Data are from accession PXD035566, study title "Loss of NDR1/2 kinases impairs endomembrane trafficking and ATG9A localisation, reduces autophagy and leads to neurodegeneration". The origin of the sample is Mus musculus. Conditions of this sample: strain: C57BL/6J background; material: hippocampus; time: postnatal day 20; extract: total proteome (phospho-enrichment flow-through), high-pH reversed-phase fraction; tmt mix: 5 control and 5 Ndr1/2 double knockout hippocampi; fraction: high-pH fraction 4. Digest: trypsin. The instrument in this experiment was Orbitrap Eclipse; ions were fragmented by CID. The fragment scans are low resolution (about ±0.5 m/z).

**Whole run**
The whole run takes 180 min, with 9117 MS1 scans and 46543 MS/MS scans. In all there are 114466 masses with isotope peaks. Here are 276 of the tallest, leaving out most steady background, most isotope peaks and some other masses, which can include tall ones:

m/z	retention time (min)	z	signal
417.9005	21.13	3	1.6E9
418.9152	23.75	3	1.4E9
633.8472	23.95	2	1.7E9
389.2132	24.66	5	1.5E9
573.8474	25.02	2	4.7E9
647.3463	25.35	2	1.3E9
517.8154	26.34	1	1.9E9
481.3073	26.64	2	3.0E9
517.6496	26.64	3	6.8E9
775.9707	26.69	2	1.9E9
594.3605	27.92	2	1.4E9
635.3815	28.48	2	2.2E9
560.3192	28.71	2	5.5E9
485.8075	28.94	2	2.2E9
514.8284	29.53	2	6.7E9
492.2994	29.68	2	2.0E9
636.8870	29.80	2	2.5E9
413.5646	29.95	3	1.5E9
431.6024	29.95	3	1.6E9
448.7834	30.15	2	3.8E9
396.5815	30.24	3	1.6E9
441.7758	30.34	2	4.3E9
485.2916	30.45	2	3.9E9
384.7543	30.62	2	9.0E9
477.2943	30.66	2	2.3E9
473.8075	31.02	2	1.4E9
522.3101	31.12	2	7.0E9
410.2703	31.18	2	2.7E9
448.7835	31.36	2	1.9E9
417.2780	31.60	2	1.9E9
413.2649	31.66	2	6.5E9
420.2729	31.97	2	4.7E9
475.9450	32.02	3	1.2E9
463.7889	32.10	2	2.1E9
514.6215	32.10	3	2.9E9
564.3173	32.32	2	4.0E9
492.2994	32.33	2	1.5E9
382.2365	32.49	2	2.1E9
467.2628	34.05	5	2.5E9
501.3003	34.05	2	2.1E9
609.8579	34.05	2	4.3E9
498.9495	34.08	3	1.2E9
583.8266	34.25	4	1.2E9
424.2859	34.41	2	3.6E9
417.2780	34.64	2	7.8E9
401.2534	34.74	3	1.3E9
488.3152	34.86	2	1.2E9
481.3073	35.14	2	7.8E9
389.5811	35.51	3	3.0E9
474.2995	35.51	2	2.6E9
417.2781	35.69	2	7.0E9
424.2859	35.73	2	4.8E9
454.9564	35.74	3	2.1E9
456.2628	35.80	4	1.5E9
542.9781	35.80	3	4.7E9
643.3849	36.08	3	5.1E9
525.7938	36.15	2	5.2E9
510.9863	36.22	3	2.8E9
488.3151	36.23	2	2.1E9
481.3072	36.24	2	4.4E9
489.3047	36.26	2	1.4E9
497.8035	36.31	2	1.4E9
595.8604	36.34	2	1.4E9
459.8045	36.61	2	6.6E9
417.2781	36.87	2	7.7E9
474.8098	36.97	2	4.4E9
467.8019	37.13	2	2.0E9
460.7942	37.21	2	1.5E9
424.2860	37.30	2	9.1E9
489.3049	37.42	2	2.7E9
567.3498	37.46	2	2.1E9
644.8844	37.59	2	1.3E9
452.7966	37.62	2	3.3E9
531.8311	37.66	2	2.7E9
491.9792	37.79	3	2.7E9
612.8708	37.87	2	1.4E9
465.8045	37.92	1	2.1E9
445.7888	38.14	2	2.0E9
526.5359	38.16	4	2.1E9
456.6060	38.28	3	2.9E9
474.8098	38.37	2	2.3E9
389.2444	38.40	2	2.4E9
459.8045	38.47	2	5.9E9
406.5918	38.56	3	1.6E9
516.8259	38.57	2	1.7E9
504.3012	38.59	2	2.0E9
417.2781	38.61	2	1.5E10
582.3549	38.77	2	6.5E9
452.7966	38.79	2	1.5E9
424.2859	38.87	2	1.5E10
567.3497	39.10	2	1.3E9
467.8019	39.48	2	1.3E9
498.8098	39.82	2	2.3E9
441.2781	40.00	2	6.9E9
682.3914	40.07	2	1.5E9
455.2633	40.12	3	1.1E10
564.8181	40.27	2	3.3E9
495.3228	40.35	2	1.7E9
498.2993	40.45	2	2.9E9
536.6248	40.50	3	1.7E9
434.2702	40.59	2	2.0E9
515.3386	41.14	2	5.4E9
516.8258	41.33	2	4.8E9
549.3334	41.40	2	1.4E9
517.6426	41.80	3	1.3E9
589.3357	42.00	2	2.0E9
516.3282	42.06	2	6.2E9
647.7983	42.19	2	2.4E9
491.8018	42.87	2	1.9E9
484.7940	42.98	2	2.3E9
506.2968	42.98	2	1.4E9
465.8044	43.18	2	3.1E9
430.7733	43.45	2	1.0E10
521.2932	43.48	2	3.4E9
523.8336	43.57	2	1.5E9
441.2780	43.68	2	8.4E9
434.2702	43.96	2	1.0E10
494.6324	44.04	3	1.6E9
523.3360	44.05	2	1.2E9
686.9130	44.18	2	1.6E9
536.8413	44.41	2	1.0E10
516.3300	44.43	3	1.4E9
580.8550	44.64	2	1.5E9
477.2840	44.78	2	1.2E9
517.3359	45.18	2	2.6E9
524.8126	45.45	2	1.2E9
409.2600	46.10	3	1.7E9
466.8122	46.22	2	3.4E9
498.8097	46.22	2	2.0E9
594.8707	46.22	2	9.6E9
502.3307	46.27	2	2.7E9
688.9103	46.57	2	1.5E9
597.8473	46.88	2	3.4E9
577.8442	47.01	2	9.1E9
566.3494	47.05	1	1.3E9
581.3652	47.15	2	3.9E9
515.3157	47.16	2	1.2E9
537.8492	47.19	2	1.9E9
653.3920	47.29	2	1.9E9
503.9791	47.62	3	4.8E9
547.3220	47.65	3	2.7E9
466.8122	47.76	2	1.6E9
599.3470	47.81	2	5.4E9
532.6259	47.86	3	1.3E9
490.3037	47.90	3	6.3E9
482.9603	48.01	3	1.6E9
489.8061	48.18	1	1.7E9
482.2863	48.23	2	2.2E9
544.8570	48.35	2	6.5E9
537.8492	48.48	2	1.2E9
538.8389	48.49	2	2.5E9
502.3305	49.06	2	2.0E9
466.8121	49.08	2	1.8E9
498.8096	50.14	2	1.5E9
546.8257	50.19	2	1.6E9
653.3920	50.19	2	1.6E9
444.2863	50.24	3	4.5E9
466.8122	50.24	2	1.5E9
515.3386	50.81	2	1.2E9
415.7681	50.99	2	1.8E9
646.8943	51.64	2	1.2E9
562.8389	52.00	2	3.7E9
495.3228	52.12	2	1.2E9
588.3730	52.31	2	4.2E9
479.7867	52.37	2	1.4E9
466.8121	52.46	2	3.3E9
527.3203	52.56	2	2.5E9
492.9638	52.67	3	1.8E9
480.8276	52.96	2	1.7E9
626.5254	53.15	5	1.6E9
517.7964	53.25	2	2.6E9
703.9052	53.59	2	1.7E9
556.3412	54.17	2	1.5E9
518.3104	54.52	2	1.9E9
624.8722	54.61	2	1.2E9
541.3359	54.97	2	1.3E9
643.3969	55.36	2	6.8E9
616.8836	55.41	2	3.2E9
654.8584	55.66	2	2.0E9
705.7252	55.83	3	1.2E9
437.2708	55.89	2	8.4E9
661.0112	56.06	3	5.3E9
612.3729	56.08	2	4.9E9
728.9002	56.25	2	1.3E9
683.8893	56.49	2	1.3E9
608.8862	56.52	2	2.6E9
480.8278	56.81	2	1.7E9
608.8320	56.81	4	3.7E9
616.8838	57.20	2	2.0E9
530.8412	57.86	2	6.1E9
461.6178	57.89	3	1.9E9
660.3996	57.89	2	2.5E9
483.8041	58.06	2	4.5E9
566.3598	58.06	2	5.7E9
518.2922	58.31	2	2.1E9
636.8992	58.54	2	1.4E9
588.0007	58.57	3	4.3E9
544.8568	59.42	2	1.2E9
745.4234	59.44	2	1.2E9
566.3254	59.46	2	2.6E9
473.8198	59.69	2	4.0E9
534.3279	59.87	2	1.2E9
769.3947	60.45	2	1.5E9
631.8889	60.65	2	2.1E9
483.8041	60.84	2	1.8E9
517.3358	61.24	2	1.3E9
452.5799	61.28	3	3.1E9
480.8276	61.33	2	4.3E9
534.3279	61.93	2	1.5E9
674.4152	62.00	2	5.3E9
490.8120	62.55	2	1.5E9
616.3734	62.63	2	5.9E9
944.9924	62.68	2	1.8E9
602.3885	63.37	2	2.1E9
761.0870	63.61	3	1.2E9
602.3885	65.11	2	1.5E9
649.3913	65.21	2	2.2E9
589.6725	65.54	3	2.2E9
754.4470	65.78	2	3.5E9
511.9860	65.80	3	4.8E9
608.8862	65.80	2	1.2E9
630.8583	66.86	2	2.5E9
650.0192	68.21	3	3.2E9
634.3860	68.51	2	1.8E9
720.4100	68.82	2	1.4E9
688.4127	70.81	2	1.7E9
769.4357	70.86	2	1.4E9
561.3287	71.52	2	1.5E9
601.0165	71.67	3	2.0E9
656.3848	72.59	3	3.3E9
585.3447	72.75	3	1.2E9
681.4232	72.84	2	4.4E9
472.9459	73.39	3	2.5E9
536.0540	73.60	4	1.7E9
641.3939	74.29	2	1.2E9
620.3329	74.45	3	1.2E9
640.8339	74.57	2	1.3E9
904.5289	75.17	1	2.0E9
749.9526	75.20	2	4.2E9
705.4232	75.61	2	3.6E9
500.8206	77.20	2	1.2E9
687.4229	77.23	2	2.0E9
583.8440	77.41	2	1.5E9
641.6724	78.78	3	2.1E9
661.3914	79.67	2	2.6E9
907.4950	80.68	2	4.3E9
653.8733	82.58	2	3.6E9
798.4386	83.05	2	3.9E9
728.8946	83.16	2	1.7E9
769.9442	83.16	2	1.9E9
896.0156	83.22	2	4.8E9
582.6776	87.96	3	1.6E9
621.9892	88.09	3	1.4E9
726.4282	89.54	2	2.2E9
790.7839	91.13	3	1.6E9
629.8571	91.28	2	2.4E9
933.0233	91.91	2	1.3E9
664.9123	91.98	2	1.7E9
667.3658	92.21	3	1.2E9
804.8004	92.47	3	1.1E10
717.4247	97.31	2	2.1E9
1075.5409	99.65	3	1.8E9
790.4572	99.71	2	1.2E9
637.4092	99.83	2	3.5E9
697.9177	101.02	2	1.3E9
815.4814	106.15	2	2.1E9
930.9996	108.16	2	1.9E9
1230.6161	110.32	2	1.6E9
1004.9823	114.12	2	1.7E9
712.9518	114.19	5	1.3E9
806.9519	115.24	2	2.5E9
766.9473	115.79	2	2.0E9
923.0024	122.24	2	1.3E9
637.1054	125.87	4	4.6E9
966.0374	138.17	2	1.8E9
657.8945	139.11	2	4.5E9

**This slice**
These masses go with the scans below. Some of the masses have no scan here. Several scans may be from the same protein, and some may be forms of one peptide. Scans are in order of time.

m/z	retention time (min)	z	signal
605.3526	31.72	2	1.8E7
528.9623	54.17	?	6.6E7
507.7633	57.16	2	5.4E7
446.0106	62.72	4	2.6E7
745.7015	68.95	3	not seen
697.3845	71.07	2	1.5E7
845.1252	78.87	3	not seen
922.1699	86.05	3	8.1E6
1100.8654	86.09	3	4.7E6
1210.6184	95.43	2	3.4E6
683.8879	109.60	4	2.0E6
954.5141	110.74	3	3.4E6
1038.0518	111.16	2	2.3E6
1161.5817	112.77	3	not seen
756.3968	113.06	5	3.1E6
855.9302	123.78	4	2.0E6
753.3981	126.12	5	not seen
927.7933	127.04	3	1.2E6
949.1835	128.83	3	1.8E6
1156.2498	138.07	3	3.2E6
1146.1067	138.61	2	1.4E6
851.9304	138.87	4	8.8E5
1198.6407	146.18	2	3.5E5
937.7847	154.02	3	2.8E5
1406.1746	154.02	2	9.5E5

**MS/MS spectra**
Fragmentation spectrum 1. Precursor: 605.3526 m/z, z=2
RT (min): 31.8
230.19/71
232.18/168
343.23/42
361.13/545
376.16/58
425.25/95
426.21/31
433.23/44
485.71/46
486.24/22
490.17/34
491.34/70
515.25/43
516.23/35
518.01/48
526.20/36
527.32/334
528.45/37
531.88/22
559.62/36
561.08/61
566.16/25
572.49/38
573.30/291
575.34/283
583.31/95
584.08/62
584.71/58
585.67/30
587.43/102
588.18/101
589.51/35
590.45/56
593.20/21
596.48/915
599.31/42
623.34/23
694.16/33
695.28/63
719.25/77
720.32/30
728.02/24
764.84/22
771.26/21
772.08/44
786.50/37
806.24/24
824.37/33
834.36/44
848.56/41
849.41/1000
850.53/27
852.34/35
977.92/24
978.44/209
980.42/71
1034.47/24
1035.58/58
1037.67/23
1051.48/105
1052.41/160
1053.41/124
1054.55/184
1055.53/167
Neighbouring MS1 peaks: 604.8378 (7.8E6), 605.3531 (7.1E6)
Identified fragments: no ion series assigned
Possible identities: none found

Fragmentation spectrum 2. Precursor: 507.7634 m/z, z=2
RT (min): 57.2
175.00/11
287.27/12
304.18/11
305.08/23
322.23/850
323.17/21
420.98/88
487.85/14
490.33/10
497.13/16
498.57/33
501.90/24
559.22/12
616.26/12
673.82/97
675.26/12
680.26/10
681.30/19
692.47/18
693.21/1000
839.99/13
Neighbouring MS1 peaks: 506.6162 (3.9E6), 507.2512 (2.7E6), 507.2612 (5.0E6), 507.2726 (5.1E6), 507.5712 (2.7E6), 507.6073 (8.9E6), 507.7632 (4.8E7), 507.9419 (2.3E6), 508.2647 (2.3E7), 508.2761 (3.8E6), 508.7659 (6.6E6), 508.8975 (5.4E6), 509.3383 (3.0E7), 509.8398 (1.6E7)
Identified fragments:
175.00,y1 +R
322.23,y2 +F
693.21,b5
305.08,y2-NH3
498.57,precursor-H2O²⁺
Possible identities:
1. [TMT6plex]-GFGSDFR, probability 0.55
Source protein: Beta-hexosaminidase subunit beta (Hexb, P20060), if the peptide is right

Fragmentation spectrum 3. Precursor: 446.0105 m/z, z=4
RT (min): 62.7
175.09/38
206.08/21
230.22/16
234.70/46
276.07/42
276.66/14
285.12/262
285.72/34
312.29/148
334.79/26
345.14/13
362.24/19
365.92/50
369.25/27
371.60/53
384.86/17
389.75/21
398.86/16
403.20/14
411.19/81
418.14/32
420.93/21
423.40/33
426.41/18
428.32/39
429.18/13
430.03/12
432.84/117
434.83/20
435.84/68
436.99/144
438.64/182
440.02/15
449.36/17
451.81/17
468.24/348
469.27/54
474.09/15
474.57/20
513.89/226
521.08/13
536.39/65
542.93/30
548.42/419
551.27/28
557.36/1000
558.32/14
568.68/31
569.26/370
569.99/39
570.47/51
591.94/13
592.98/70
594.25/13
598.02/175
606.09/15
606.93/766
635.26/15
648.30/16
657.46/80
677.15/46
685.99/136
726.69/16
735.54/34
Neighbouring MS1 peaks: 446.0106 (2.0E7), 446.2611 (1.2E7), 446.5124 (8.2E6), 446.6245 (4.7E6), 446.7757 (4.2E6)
Identified fragments:
175.09,y1 +R
312.29,y2 +H
411.19,y3 +V
468.24,y4 +G
569.26,y5 +T
285.12,y5²⁺
513.89,b7²⁺
606.93,b9²⁺ +SV
657.46,b10²⁺ +T
685.99,b11²⁺ +G
735.54,b12²⁺ +V
551.27,y5-H2O
598.02,b9-H2O²⁺
548.42,b8-H2O²⁺ or y10-NH3²⁺
469.27,y4 M+1
Possible identities:
1. [TMT6plex]-IRGIVEESVTGVHR, probability 0.99
Source protein: S-adenosylhomocysteine hydrolase-like protein 1 (Ahcyl1, Q80SW1)

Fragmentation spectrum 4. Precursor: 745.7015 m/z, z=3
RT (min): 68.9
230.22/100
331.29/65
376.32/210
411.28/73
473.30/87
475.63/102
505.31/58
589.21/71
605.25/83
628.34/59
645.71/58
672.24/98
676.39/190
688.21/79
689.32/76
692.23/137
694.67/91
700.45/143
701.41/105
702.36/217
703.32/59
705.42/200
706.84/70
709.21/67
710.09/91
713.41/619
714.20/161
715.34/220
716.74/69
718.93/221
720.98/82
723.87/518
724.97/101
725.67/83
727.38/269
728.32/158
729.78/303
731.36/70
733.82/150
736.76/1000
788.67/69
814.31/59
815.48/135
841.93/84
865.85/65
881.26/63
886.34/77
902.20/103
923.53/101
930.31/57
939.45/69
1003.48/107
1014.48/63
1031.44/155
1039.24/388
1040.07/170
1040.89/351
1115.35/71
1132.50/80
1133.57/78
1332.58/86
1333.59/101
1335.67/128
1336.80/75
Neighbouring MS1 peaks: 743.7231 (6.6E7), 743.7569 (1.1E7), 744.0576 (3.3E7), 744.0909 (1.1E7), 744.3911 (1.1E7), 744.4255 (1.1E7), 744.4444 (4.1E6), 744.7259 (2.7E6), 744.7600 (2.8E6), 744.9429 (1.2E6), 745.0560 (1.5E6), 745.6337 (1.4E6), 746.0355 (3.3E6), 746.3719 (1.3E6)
Identified fragments:
376.32,y1 +K[TMT6plex]
331.29,y3²⁺ +RE
411.28,y4²⁺ +C[Carbamidomethyl]
713.41,y9²⁺
841.93,y12²⁺ +SVA
923.53,y13²⁺ +Y
881.26,b6
865.85,b12²⁺
930.31,b13²⁺ +E
Possible identities:
1. [TMT6plex]-C[Carbamidomethyl]YSVAAQFEEC[Carbamidomethyl]REK[TMT6plex], probability 0.90
Source protein: DnaJ heat shock protein family (Hsp40) member C13 (Dnajc13, D4AFX7)

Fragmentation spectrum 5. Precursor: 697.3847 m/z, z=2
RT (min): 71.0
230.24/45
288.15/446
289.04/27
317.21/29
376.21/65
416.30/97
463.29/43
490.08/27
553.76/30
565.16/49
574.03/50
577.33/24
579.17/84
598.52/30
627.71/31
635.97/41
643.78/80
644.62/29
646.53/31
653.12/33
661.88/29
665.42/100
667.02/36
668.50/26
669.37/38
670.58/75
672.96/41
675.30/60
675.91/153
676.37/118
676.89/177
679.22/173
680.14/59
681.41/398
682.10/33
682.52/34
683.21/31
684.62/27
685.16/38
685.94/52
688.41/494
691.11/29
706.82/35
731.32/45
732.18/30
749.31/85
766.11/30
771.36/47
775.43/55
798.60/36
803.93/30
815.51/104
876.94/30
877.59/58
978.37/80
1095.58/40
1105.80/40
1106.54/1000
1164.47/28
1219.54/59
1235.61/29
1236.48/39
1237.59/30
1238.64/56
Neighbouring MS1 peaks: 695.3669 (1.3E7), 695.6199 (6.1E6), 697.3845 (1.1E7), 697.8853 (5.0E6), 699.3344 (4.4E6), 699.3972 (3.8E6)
Identified fragments:
288.15,y2 +IR
815.51,y7
978.37,y8 +Y
317.21,b1 +[TMT6plex]-S
416.30,b2 +V
579.17,b3 +Y
749.31,b5 +GL
877.59,b6 +Q
1106.54,b8 +ND
1219.54,b9 +I
731.32,b5-H2O
688.41,precursor-H2O²⁺
Possible identities:
1. [TMT6plex]-SVYGLQNDIR, probability 0.99
Source protein: Regulator of G protein signaling 7 (Rgs7, A0A0A6YW36)

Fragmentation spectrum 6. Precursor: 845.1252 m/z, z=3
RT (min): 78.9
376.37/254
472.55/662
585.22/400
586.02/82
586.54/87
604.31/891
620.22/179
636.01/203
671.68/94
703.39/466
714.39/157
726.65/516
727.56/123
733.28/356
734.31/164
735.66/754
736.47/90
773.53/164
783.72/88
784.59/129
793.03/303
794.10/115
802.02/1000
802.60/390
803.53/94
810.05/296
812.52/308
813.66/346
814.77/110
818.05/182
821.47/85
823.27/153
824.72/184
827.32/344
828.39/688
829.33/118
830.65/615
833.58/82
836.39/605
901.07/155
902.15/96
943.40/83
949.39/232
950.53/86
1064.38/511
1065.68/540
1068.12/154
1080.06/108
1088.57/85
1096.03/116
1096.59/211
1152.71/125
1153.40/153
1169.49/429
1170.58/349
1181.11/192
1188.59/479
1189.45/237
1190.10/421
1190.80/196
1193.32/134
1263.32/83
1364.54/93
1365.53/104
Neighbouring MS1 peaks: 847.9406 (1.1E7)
Identified fragments:
376.37,y1 +K[TMT6plex]
943.40,y6
1169.49,y8 +PE
585.22,y8²⁺
636.01,y9²⁺ +T
671.68,y10²⁺ +A
735.66,y11²⁺ +Q
793.03,y12²⁺ +D
901.07,y14²⁺ +SE
1096.03,y18²⁺
620.22,b4
733.28,b5 +L
949.39,b7 +SE
1064.38,b8 +D
1263.32,b10 +QA
1364.54,b11 +T
714.39,y4-H2O
734.31,b5 M+1
950.53,b7 M+1
1170.58,y8 M+1
Possible identities:
1. [TMT6plex]-LGGYLSEDQATPENPTVRK[TMT6plex], probability 0.99
Source protein: DnaJ heat shock protein family (Hsp40) member C13 (Dnajc13, D4AFX7)

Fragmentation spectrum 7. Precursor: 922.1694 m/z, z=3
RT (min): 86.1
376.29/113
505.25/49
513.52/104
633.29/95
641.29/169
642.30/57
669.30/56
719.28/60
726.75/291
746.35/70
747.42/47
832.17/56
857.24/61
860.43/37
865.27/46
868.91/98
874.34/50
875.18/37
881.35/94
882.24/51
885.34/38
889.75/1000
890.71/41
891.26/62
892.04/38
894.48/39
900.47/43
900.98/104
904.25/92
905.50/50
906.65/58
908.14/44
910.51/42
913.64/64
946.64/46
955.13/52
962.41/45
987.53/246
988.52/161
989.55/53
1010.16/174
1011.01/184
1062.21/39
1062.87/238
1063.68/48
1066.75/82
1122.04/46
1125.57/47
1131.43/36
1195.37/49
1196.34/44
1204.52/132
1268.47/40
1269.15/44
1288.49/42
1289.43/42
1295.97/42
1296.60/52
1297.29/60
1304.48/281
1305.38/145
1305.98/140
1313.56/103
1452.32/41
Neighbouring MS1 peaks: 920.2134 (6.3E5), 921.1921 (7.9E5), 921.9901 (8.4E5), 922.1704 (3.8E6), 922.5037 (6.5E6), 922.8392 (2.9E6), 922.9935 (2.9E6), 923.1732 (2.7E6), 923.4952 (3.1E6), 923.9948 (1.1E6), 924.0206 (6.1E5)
Identified fragments:
376.29,y1 +K[TMT6plex]
505.25,y2 +E
633.29,y3 +Q
746.35,y4 +L
987.53,y6 +IQ
1313.56,y9 +PND
1062.87,y16²⁺
1204.52,y19²⁺ +GPE
641.29,b5
910.51,b7 +IR
513.52,b8²⁺ +D
669.30,b11²⁺ +AIQ
726.75,b12²⁺ +N
889.75,b15²⁺ +PND
1010.16,b17²⁺ +IQ
1066.75,b18²⁺ +L
1296.60,y9-NH3
642.30,b5 M+1
988.52,y6 M+1
Possible identities:
1. [TMT6plex]-GAGPEIRDAIQNPNDIQLQEK[TMT6plex], probability 0.99
Source protein: CYFIP-related Rac1 interactor A (Cyria, Q8BHZ0)

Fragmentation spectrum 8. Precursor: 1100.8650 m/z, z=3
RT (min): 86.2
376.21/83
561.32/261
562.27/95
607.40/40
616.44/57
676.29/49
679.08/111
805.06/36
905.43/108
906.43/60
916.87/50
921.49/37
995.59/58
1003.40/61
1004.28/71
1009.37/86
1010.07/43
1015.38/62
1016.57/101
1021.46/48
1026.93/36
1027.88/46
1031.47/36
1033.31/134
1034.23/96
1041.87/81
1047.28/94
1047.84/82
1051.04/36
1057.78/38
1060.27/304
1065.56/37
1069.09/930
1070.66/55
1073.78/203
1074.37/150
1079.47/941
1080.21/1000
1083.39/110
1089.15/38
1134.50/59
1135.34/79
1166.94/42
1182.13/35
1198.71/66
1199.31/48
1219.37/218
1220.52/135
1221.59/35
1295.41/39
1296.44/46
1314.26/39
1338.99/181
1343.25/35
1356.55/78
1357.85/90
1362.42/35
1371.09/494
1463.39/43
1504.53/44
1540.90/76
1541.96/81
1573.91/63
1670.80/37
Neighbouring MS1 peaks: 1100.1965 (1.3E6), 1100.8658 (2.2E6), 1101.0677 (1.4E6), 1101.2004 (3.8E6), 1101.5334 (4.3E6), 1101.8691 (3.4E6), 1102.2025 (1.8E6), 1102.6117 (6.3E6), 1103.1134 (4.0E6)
Identified fragments:
376.21,y1 +K[TMT6plex]
561.32,y3 +GQ
676.29,y4 +D
905.43,y6 +TQ
1219.37,y8 +WQ
1356.55,y9 +H
679.08,y9²⁺
916.87,y13²⁺
1003.40,y15²⁺ +SS
1060.27,y16²⁺ +I
1343.25,y22²⁺
616.44,b4
1041.87,b18²⁺
1134.50,b19²⁺ +W
1198.71,b20²⁺ +Q
1371.09,b23²⁺ +TQD
1463.39,b25²⁺ +GQ
1051.04,y16-H2O²⁺
1033.31,y7 or b18-NH3²⁺
562.27,y3 M+1
906.43,y6 M+1
Possible identities:
1. [TMT6plex]-LGSETGSM[Oxidation]SSISSAEQFHWQTQDGQK[TMT6plex], probability 0.99
Source protein: Catenin delta 2 (Ctnnd2, E9QKH8)

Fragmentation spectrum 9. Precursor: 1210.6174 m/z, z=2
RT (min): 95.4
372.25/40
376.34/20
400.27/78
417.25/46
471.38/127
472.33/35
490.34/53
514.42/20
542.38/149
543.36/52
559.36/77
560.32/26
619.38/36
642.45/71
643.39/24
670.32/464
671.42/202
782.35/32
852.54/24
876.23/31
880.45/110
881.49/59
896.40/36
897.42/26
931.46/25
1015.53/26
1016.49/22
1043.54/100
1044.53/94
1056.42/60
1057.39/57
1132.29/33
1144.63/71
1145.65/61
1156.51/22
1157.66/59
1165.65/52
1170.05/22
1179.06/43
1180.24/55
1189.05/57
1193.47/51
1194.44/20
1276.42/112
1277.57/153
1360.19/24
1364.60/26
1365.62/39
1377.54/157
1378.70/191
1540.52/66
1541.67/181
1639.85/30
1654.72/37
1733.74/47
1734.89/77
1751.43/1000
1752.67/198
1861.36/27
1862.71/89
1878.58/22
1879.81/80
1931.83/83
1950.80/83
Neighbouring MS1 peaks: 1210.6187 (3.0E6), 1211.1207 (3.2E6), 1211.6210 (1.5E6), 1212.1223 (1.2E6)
Identified fragments:
376.34,y1 +K[TMT6plex]
490.34,y2 +N
619.38,y3 +E
782.35,y4 +Y
896.40,y5 +N
1056.42,y6 +C[Carbamidomethyl]
1276.42,y8 +GY
1377.54,y9 +T
1540.52,y10 +Y
400.27,b2 +[TMT6plex]-GI
471.38,b3 +A
542.38,b4 +A
670.32,b5 +Q
880.45,b7 +PL
1043.54,b8 +Y
1144.63,b9 +T
1364.60,b11 +GY
1733.74,y12-NH3
1931.83,y14-H2O
372.25,a2
514.42,a4
642.45,a5
852.54,a7
1015.53,a8
543.36,b4 M+1
671.42,b5 M+1
881.49,b7 M+1
897.42,y5 M+1
1145.65,b9 M+1
Possible identities:
1. [TMT6plex]-GIAAQPLYTGYC[Carbamidomethyl]NYENK[TMT6plex], probability 0.99
Source protein: Beta-hexosaminidase subunit beta (Hexb, P20060)

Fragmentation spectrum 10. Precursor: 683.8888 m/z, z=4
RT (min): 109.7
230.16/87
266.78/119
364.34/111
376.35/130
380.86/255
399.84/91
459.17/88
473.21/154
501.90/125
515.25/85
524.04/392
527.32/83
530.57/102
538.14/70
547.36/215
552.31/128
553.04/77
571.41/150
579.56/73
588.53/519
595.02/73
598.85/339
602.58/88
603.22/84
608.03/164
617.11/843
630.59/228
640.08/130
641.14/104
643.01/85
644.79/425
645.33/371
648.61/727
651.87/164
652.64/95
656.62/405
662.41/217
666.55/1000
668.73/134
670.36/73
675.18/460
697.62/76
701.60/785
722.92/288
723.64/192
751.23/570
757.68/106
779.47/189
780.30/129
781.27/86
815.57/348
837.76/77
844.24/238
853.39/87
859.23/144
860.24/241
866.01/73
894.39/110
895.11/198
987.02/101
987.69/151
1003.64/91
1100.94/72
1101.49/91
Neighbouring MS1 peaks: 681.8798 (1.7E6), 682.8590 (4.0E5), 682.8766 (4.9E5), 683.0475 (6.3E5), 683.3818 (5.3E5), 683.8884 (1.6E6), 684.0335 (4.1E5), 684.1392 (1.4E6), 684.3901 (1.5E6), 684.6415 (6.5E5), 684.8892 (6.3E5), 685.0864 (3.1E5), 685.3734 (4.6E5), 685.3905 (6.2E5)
Identified fragments:
376.35,y1 +K[TMT6plex]
266.78,y2²⁺ +R
380.86,y4²⁺ +ID
524.04,y7²⁺ +NGD
588.53,y8²⁺ +E
644.79,y9²⁺ +L
701.60,y10²⁺ +L
751.23,y11²⁺ +V
815.57,y12²⁺ +E
866.01,y13²⁺ +T
894.39,y14²⁺ +G
1003.64,y16²⁺ +AF
364.34,b4²⁺
399.84,b5²⁺ +A
473.21,b6²⁺ +F
501.90,b7²⁺ +G
552.31,b8²⁺ +T
617.11,b9²⁺ +E
666.55,b10²⁺ +V
722.92,b11²⁺ +L
779.47,b12²⁺ +L
844.24,b13²⁺ +E
987.02,b16²⁺ +NGD
1101.49,b18²⁺ +ID
538.14,y12-H2O³⁺
Possible identities:
1. [TMT6plex]-RIVEAFGTEVLLENGDIDRK[TMT6plex], probability 0.99
Source protein: Dephospho-CoA kinase domain-containing protein (Dcakd, Q8BHC4)

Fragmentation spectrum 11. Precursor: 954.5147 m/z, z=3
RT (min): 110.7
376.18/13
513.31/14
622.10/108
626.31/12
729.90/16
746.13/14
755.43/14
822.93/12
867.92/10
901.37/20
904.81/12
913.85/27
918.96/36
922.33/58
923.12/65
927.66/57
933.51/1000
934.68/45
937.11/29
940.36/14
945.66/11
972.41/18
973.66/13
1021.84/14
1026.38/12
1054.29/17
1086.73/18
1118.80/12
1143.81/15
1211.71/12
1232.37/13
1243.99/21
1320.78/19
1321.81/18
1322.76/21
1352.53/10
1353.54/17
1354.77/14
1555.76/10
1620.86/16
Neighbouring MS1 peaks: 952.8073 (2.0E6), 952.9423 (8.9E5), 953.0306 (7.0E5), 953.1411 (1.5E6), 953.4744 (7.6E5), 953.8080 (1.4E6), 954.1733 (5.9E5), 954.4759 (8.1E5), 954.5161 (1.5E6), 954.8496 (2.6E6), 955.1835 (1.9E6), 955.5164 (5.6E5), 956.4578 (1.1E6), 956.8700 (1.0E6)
Identified fragments:
622.10,y8²⁺
1243.99,b20²⁺
927.66,a7
Possible identities:
1. [TMT6plex]-GLLIESLATM[Oxidation]ETDNRPELQEK[TMT6plex], probability 0.90
Source protein: Proteasome adapter and scaffold protein ECM29 (Ecpas, Q6PDI5)

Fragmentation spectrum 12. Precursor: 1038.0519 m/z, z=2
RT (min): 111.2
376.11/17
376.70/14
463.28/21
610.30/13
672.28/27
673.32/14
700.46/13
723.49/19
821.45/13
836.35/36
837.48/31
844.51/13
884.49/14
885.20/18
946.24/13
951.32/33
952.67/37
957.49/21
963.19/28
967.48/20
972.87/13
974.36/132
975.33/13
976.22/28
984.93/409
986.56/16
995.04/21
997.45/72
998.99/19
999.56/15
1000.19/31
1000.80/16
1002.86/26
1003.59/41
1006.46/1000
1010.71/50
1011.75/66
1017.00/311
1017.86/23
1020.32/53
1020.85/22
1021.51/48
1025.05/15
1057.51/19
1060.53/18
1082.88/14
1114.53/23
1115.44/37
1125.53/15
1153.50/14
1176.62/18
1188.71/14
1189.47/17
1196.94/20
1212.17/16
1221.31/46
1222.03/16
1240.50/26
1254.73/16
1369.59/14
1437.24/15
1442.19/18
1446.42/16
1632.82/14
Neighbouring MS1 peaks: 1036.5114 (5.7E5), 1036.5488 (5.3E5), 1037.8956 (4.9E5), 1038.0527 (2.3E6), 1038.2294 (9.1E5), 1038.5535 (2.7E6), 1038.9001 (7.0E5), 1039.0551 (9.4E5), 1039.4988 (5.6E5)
Identified fragments:
463.28,y2 +SK[TMT6plex]
836.35,y5 +LLF
951.32,y6 +D
Possible identities:
1. [TMT6plex]-TITM[Oxidation]ETSDDLLFSK[TMT6plex], probability 0.90
Source protein: DnaJ heat shock protein family (Hsp40) member C13 (Dnajc13, D4AFX7)

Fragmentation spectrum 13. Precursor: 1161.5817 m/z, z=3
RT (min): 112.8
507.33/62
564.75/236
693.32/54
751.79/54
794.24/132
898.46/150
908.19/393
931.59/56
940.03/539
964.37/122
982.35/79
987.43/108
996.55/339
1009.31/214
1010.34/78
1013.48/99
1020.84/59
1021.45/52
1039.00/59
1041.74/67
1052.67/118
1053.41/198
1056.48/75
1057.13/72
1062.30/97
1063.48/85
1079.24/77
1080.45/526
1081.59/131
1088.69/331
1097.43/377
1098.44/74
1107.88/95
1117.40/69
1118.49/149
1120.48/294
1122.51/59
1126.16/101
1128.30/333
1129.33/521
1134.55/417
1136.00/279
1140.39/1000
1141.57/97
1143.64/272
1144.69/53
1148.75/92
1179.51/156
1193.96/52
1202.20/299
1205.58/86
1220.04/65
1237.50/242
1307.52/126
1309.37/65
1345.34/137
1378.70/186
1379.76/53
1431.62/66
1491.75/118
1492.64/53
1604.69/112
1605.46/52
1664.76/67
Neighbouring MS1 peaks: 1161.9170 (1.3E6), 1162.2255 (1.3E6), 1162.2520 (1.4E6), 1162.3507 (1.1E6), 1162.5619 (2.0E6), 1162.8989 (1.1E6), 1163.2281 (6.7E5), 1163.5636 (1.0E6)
Identified fragments:
693.32,y4
794.24,y5 +T
908.19,y6 +N
1009.31,y7 +T
1080.45,y8 +A
1179.51,y9 +V
1307.52,y10 +Q
1378.70,y11 +A
1491.75,y12 +L
1604.69,y13 +I
1134.55,y19²⁺
898.46,b6
1013.48,b7 +D
507.33,b7²⁺
1128.30,b8 +D
564.75,b8²⁺
1431.62,b11 +SSE
751.79,b12²⁺ +A
940.03,b15²⁺ +M[Oxidation]ND
996.55,b16²⁺ +I
1053.41,b17²⁺ +L
1088.69,b18²⁺ +A
1202.20,b20²⁺ +QV
1237.50,b21²⁺ +A
1345.34,b23²⁺ +TN
1062.30,y8-H2O
987.43,b16-H2O²⁺
1143.64,b19-H2O²⁺
1010.34,y7 M+1
1081.59,y8 M+1
1379.76,y11 M+1
1492.64,y12 M+1
Possible identities:
1. [TMT6plex]-ILGRNDDDSSEAM[Oxidation]NDILAQVATNTETSK[TMT6plex], probability 0.99
Source protein: AP-1 complex subunit gamma-1 (Ap1g1, P22892)

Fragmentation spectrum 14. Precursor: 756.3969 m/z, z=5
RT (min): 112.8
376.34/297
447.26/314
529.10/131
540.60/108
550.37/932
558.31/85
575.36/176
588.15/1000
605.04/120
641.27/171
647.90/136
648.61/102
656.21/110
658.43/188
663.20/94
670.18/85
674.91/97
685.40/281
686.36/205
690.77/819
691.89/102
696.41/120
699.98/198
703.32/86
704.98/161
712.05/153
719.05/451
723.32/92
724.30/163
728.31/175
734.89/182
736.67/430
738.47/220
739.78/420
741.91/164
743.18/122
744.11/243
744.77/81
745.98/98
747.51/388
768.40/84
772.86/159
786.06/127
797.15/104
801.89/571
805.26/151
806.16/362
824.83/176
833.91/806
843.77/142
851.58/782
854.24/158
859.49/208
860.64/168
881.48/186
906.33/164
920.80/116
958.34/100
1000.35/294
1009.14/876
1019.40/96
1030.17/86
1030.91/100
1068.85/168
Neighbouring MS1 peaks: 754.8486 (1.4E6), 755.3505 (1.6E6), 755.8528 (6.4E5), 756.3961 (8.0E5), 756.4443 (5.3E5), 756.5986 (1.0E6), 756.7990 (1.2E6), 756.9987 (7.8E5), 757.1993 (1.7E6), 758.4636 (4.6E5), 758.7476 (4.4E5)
Identified fragments:
376.34,y1 +K[TMT6plex]
447.26,y2 +A
575.36,y3 +Q
906.33,y6 +TDD
843.77,y13²⁺
1009.14,y16²⁺ +PSF
699.98,b8²⁺
806.16,b17³⁺
Possible identities:
1. [TMT6plex]-K[TMT6plex]M[Oxidation]DEYVASLHLPSFDAHLTELTDDQAK[TMT6plex], probability 0.99
Source protein: S-adenosylhomocysteine hydrolase-like protein 1 (Ahcyl1, Q80SW1)

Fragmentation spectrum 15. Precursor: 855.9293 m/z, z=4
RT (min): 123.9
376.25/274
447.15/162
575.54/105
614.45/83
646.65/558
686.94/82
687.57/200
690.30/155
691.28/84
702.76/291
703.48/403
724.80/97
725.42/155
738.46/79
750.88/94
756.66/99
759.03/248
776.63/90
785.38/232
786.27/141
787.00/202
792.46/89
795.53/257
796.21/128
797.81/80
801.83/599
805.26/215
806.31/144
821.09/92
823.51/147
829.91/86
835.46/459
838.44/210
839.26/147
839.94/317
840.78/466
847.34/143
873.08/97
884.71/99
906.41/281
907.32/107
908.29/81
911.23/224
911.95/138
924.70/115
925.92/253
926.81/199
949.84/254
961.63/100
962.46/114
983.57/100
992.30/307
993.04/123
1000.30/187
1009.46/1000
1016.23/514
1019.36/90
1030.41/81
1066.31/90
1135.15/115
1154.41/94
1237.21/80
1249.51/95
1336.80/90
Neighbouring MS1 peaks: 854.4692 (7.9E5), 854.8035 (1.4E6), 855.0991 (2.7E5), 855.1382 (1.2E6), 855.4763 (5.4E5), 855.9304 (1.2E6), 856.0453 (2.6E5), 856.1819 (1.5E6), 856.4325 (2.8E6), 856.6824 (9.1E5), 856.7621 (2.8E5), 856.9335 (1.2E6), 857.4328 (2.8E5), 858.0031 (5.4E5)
Relative to scan 14, this peptide measures about 357.26 Da lighter. The peaks in common include that scan's y1, y2, y6 and y16²⁺.
Identified fragments:
376.25,y1 +K[TMT6plex]
447.15,y2 +A
690.30,y4 +DQ
805.26,y5 +D
906.41,y6 +T
1019.36,y7 +L
1249.51,y9 +TE
1009.46,y16²⁺
1154.41,b8
646.65,b9²⁺ +H
702.76,b10²⁺ +L
925.92,b14²⁺
961.63,b15²⁺ +A
1030.41,b16²⁺ +H
911.23,b22³⁺
992.30,b24³⁺ +DQ
691.28,y4 M+1
806.31,y5 M+1
907.32,y6 M+1
Possible identities:
1. [TMT6plex]-M[Oxidation]DEYVASLHLPSFDAHLTELTDDQAK[TMT6plex], probability 0.99
Source protein: S-adenosylhomocysteine hydrolase-like protein 1 (Ahcyl1, Q80SW1)

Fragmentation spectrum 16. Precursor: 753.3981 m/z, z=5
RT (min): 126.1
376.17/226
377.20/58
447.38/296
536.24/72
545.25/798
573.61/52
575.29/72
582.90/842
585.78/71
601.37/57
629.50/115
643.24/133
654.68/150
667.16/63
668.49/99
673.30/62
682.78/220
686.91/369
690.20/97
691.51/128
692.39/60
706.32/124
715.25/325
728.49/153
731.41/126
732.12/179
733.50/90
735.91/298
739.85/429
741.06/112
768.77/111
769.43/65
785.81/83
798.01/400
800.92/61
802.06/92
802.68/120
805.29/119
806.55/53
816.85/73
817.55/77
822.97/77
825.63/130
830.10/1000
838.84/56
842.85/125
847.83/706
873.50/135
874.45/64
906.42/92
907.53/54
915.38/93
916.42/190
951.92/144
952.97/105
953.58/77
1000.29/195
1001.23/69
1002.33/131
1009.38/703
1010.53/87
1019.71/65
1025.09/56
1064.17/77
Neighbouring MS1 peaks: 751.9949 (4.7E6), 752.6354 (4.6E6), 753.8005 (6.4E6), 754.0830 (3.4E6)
Identified fragments:
376.17,y1 +K[TMT6plex]
447.38,y2 +A
575.29,y3 +Q
690.20,y4 +D
805.29,y5 +D
906.42,y6 +T
1019.71,y7 +L
1009.38,y16²⁺
873.50,b11²⁺
915.38,b20³⁺
377.20,y1 M+1
907.53,y6 M+1
Possible identities:
1. [TMT6plex]-K[TMT6plex]MDEYVASLHLPSFDAHLTELTDDQAK[TMT6plex] selected as M+1, probability 0.98
Source protein: S-adenosylhomocysteine hydrolase-like protein 1 (Ahcyl1, Q80SW1)

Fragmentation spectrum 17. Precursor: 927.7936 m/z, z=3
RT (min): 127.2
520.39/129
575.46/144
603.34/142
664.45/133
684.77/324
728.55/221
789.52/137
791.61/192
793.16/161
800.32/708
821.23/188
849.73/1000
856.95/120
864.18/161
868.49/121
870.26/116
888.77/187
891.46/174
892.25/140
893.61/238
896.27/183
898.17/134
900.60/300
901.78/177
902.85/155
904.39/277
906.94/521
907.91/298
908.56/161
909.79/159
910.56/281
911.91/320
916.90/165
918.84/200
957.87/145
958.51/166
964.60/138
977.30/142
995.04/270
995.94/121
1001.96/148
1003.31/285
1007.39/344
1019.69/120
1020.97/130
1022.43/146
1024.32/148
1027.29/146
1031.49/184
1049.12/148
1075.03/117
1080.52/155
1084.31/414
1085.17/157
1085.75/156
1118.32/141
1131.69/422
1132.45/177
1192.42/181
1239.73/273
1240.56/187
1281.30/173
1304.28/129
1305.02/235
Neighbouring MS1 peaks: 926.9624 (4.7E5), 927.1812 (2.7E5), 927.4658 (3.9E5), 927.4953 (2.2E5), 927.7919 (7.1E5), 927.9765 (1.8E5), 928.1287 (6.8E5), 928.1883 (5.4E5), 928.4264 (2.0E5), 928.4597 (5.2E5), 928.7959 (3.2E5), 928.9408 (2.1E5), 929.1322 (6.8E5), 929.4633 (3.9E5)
Identified fragments:
520.39,y4
793.16,y6 +C[Carbamidomethyl]L
1084.31,y8 +YQ
664.45,y11²⁺ +SGV
800.32,b13²⁺
849.73,b14²⁺ +V
995.04,b16²⁺ +YQ
1075.03,b17²⁺ +C[Carbamidomethyl]
1131.69,b18²⁺ +L
1239.73,b20²⁺ +SE
1304.28,b21²⁺ +E
904.39,y7-NH3
1085.17,y8 M+1
Possible identities:
1. [TMT6plex]-HLLIFNLSDGDSGVYQC[Carbamidomethyl]LSEER, probability 0.99
Source protein: Semaphorin-4D (Sema4d, O09126)

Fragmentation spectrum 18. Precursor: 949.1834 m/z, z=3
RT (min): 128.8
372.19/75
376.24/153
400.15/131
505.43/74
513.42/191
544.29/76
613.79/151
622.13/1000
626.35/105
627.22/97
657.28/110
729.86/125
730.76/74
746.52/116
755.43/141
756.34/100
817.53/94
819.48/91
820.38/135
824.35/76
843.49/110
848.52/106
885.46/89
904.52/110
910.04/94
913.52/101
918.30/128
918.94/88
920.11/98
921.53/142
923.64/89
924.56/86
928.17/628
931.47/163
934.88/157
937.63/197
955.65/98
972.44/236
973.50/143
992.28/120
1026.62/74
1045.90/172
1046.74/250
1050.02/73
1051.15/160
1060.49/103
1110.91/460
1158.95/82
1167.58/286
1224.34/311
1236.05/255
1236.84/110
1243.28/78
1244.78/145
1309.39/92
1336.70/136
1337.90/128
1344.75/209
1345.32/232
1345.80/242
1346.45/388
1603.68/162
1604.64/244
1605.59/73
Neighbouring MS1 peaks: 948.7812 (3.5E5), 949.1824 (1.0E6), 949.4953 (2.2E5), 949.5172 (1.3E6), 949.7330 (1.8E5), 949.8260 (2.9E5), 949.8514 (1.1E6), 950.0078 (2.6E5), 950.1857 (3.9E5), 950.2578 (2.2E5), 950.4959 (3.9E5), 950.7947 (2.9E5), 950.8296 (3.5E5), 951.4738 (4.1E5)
Identified fragments:
376.24,y1 +K[TMT6plex]
505.43,y2 +E
746.52,y4 +LQ
972.44,y6 +PE
622.13,y8²⁺ +NR
729.86,y10²⁺ +TD
1045.90,y16²⁺
1110.91,y17²⁺ +E
1167.58,y18²⁺ +I
400.15,b2 +[TMT6plex]-GL
513.42,b3 +L
626.35,b4 +I
755.43,b5 +E
955.65,b7 +SL
1026.62,b8 +A
1603.68,b13
1236.05,b20²⁺
824.35,b6-H2O
372.19,a2
973.50,y6 M+1
Possible identities:
1. [TMT6plex]-GLLIESLATMETDNRPELQEK[TMT6plex], probability 0.99
Source protein: Proteasome adapter and scaffold protein ECM29 (Ecpas, Q6PDI5)

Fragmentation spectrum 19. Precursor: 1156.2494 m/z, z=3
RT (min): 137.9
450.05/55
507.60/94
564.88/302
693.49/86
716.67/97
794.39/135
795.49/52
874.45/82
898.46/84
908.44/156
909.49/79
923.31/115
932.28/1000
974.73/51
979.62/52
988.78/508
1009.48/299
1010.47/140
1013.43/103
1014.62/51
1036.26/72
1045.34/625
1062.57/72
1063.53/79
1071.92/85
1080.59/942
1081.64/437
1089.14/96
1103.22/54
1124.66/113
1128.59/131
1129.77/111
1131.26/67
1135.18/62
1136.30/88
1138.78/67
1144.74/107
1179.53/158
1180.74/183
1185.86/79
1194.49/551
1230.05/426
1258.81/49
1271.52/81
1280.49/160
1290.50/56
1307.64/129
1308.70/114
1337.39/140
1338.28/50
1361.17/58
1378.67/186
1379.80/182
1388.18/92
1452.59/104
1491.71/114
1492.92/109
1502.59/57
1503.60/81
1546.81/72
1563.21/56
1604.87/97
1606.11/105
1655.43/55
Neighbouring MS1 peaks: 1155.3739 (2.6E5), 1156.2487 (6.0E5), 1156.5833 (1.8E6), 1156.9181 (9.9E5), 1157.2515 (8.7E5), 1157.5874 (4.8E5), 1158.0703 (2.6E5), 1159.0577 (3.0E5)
Compared with scan 13, this peptide measures about 16.00 Da lighter. The peaks in common include scan 13's y5, y6, y7, y9, y10, y11, y12 and y13. Moved by the same mass, divided by the ion's charge: scan 13's b15²⁺ to 932.28, b16²⁺ to 988.78, b17²⁺ to 1045.34, b20²⁺ to 1194.49, b23²⁺ to 1337.39.
Identified fragments:
693.49,y4
794.39,y5 +T
908.44,y6 +N
1009.48,y7 +T
1179.53,y9 +VA
1307.64,y10 +Q
1378.67,y11 +A
1491.71,y12 +L
1604.87,y13 +I
1563.21,y27²⁺
898.46,b6
1013.43,b7 +D
1128.59,b8 +D
564.88,b8²⁺
874.45,b14²⁺
932.28,b15²⁺ +D
988.78,b16²⁺ +I
1045.34,b17²⁺ +L
1144.74,b19²⁺ +AQ
1194.49,b20²⁺ +V
1230.05,b21²⁺ +A
1280.49,b22²⁺ +T
1337.39,b23²⁺ +N
1452.59,b25²⁺ +TE
1062.57,y8-H2O
1063.53,y8-NH3
923.31,b15-NH3²⁺ or b15-H2O²⁺
1071.92,b18-NH3²⁺ or b18-H2O²⁺
1080.59,y8 or b18²⁺
1271.52,b22-NH3²⁺ or b22-H2O²⁺
795.49,y5 M+1
909.49,y6 M+1
1010.47,y7 M+1
1014.62,b7 M+1
1129.77,b8 M+1
1308.70,y10 M+1
1379.80,y11 M+1
Possible identities:
1. [TMT6plex]-ILGRNDDDSSEAMNDILAQVATNTETSK[TMT6plex], probability 0.99
Source protein: AP-1 complex subunit gamma-1 (Ap1g1, P22892)

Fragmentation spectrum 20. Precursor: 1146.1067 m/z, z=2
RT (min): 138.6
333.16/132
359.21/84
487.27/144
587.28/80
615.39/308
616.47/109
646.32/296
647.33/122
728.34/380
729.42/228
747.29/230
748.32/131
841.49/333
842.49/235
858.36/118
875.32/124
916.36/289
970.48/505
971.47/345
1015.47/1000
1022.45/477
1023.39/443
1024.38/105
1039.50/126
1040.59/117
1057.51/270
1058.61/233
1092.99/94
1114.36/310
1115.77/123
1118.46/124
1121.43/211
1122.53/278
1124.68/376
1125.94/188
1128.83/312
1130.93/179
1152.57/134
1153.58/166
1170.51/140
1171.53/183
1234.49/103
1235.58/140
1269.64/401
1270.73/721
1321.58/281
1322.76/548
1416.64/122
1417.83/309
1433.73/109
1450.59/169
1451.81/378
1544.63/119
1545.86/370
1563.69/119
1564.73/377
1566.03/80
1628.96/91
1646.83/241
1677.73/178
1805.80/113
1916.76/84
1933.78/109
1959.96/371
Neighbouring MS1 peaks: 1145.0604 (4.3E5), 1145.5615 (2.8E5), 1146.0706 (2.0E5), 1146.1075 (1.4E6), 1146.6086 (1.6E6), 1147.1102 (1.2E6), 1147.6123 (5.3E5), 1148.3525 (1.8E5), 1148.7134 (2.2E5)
Identified fragments:
333.16,y3 +ASR
646.32,y6 +PTD
747.29,y7 +T
875.32,y8 +Q
1022.45,y9 +F
1121.43,y10 +V
1234.49,y11 +L
1321.58,y12 +S
1450.59,y13 +E
1563.69,y14 +L
359.21,b1 +[TMT6plex]-E
487.27,b2 +Q
615.39,b3 +Q
728.34,b4 +L
841.49,b5 +L
970.48,b6 +E
1057.51,b7 +S
1170.51,b8 +L
1269.64,b9 +V
1416.64,b10 +F
858.36,y8-NH3
1433.73,y13-NH3
1039.50,b7-H2O
1152.57,b8-H2O
1153.58,b8-NH3
587.28,a3
616.47,b3 M+1
647.33,y6 M+1
729.42,b4 M+1
748.32,y7 M+1
971.47,b6 M+1
Possible identities:
1. [TMT6plex]-EQQLLESLVFQTPTDASR, probability 0.99
Source protein: Serine/threonine-protein kinase B-raf (Braf, P28028)

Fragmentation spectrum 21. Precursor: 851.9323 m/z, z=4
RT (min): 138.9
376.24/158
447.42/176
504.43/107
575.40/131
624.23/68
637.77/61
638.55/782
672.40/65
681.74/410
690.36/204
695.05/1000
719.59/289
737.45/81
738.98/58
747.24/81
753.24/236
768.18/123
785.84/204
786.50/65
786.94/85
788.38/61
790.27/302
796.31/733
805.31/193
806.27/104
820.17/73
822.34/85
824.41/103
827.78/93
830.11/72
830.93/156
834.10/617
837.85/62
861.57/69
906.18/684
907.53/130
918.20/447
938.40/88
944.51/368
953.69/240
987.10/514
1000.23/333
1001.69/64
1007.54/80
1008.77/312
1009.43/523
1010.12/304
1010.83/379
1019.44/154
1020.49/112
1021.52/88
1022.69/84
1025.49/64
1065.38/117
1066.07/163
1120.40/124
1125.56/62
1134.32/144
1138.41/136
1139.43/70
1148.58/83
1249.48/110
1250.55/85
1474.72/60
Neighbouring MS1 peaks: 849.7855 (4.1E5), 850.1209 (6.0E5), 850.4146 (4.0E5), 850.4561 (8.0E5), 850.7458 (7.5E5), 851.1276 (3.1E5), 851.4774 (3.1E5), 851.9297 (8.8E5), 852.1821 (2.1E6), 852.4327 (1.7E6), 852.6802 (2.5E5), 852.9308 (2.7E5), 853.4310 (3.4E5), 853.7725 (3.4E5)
Against scan 15, the neutral mass is about 15.99 Da lighter. Shared peaks include that scan's y1, y2, y4, y5, y7, y9 and y16²⁺. Moved by the same mass, divided by the ion's charge: scan 15's b8 to 1138.41, b9²⁺ to 638.55, b10²⁺ to 695.05, b14²⁺ to 918.20, b15²⁺ to 953.69.
Identified fragments:
376.24,y1 +K[TMT6plex]
447.42,y2 +A
575.40,y3 +Q
690.36,y4 +D
805.31,y5 +D
1019.44,y7 +LT
1148.58,y8 +E
1249.48,y9 +T
785.84,y12²⁺ +AHL
1009.43,y16²⁺
1065.38,y17²⁺ +L
1134.32,y18²⁺ +H
768.18,b4
938.40,b6 +VA
1025.49,b7 +S
1138.41,b8 +L
638.55,b9²⁺ +H
695.05,b10²⁺ +L
918.20,b14²⁺
953.69,b15²⁺ +A
719.59,b17³⁺ +HL
753.24,b18³⁺ +T
796.31,b19³⁺ +E
834.10,b20³⁺ +L
987.10,b24³⁺
1010.83,b25³⁺ +A
672.40,y4-H2O
1001.69,y7-H2O
1007.54,b7-H2O
681.74,b16³⁺ or y10²⁺
906.18,y6 or b22³⁺
944.51,b15-H2O²⁺ or b23³⁺
806.27,y5 M+1
1020.49,y7 M+1
1139.43,b8 M+1
1250.55,y9 M+1
Possible identities:
1. [TMT6plex]-MDEYVASLHLPSFDAHLTELTDDQAK[TMT6plex], probability 0.99
Source protein: S-adenosylhomocysteine hydrolase-like protein 1 (Ahcyl1, Q80SW1)

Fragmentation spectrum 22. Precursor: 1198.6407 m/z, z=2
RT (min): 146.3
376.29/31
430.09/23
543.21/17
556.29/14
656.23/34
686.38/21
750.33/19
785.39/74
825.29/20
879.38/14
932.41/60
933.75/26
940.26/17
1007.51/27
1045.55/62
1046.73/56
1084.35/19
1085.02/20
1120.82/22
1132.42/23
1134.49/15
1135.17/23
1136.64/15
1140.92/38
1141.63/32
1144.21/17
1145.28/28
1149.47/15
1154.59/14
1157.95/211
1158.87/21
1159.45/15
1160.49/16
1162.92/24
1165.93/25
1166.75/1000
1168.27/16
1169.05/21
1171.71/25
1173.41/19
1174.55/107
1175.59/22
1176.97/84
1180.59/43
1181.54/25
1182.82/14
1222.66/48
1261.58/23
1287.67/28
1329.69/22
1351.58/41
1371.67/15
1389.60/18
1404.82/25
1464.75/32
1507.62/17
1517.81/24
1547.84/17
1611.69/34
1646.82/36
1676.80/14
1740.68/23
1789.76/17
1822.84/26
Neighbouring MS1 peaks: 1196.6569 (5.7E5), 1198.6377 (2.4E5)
Identified fragments:
376.29,y1 +K[TMT6plex]
750.33,y4 +NM[Oxidation]I
879.38,y5 +E
1007.51,y6 +Q
1222.66,y8 +SQ
1351.58,y9 +E
1464.75,y10 +L
1611.69,y11 +F
1740.68,y12 +E
430.09,b2 +[TMT6plex]-AE
656.23,b4 +LL
785.39,b5 +E
932.41,b6 +F
1045.55,b7 +L
1174.55,b8 +E
1261.58,b9 +S
1517.81,b11 +QQ
1646.82,b12 +E
1175.59,b8 M+1
Possible identities:
1. [TMT6plex]-AELLEFLESQQENM[Oxidation]IK[TMT6plex], probability 0.99
Source protein: DnaJ heat shock protein family (Hsp40) member C13 (Dnajc13, D4AFX7)

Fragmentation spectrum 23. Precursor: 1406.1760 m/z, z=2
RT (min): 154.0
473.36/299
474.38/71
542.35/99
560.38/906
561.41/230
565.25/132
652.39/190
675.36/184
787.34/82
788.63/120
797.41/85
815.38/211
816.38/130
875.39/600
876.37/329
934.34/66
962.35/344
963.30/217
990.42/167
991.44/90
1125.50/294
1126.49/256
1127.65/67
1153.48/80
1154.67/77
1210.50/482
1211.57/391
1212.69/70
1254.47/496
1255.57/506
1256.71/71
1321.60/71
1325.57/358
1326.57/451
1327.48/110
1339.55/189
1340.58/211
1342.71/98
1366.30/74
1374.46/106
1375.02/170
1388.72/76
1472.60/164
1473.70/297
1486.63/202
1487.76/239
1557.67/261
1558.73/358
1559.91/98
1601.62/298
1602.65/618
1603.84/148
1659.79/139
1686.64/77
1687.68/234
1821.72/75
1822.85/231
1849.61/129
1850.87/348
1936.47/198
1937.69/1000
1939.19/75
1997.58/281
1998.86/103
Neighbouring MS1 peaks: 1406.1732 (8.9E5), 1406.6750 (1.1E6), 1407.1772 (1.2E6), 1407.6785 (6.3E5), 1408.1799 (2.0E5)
Identified fragments:
473.36,y2 +PK[TMT6plex]
560.38,y3 +S
675.36,y4 +D
875.39,y6 +SI
990.42,y7 +D
1153.48,y8 +Y
1210.50,y9 +G
1339.55,y10 +E
1486.63,y11 +F
1557.67,y12 +A
1686.64,y13 +E
565.25,b3 +[TMT6plex]-TAY
652.39,b4 +S
815.38,b5 +Y
962.35,b6 +F
1125.50,b7 +Y
1254.47,b8 +E
1325.57,b9 +A
1472.60,b10 +F
1601.62,b11 +E
1821.72,b13 +GY
542.35,y3-H2O
1321.60,y10-H2O
797.41,b5-H2O
787.34,a5
934.34,a6
474.38,y2 M+1
561.41,y3 M+1
816.38,b5 M+1
876.37,y6 M+1
963.30,b6 M+1
991.44,y7 M+1
1126.49,b7 M+1
1211.57,y9 M+1
Possible identities:
1. [TMT6plex]-TAYSYFYEAFEGYDSIDSPK[TMT6plex], probability 0.99
Source protein: 26S proteasome non-ATPase regulatory subunit 11 (Psmd11, Q8BG32)

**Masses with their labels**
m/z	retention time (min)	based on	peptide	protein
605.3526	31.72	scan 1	unknown	-
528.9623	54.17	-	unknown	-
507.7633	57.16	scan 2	[TMT6plex]-GFGSDFR (uncertain)	Hexb, if the peptide is right
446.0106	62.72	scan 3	[TMT6plex]-IRGIVEESVTGVHR	Ahcyl1
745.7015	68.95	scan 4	[TMT6plex]-C[Carbamidomethyl]YSVAAQFEEC[Carbamidomethyl]REK[TMT6plex]	Dnajc13
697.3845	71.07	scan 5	[TMT6plex]-SVYGLQNDIR	Rgs7
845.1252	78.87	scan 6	[TMT6plex]-LGGYLSEDQATPENPTVRK[TMT6plex]	Dnajc13
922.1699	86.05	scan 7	[TMT6plex]-GAGPEIRDAIQNPNDIQLQEK[TMT6plex]	Cyria
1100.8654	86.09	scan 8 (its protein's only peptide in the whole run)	[TMT6plex]-LGSETGSM[Oxidation]SSISSAEQFHWQTQDGQK[TMT6plex]	Ctnnd2 (rests on one peptide)
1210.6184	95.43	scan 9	[TMT6plex]-GIAAQPLYTGYC[Carbamidomethyl]NYENK[TMT6plex]	Hexb
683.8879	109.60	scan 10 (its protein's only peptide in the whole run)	[TMT6plex]-RIVEAFGTEVLLENGDIDRK[TMT6plex]	Dcakd (rests on one peptide)
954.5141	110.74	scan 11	[TMT6plex]-GLLIESLATM[Oxidation]ETDNRPELQEK[TMT6plex]	Ecpas
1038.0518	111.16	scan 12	[TMT6plex]-TITM[Oxidation]ETSDDLLFSK[TMT6plex]	Dnajc13
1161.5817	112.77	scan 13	[TMT6plex]-ILGRNDDDSSEAM[Oxidation]NDILAQVATNTETSK[TMT6plex]	Ap1g1
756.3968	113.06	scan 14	[TMT6plex]-K[TMT6plex]M[Oxidation]DEYVASLHLPSFDAHLTELTDDQAK[TMT6plex]	Ahcyl1
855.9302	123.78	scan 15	[TMT6plex]-M[Oxidation]DEYVASLHLPSFDAHLTELTDDQAK[TMT6plex]	Ahcyl1
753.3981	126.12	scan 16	[TMT6plex]-K[TMT6plex]MDEYVASLHLPSFDAHLTELTDDQAK[TMT6plex] selected as M+1	Ahcyl1
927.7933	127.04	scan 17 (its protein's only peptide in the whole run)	[TMT6plex]-HLLIFNLSDGDSGVYQC[Carbamidomethyl]LSEER	Sema4d (rests on one peptide)
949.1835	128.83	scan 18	[TMT6plex]-GLLIESLATMETDNRPELQEK[TMT6plex]	Ecpas
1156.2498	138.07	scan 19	[TMT6plex]-ILGRNDDDSSEAMNDILAQVATNTETSK[TMT6plex]	Ap1g1
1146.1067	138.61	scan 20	[TMT6plex]-EQQLLESLVFQTPTDASR	Braf
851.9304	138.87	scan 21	[TMT6plex]-MDEYVASLHLPSFDAHLTELTDDQAK[TMT6plex]	Ahcyl1
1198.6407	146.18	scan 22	[TMT6plex]-AELLEFLESQQENM[Oxidation]IK[TMT6plex]	Dnajc13
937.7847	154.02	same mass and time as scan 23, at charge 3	[TMT6plex]-TAYSYFYEAFEGYDSIDSPK[TMT6plex]	Psmd11
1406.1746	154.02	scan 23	[TMT6plex]-TAYSYFYEAFEGYDSIDSPK[TMT6plex]	Psmd11

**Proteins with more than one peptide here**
- Scans 3, 14, 15, 16 and 21: 3 peptides of S-adenosylhomocysteine hydrolase-like protein 1 (Ahcyl1, Q80SW1). These scans cover residues 248-261 and 487-513 of its 530 residues.
- Scans 4, 6, 12 and 22: 4 peptides of DnaJ heat shock protein family (Hsp40) member C13 (Dnajc13, D4AFX7). These scans cover residues 1406-1419, 1485-1498, 1594-1612 and 1655-1670 of its 2248 residues.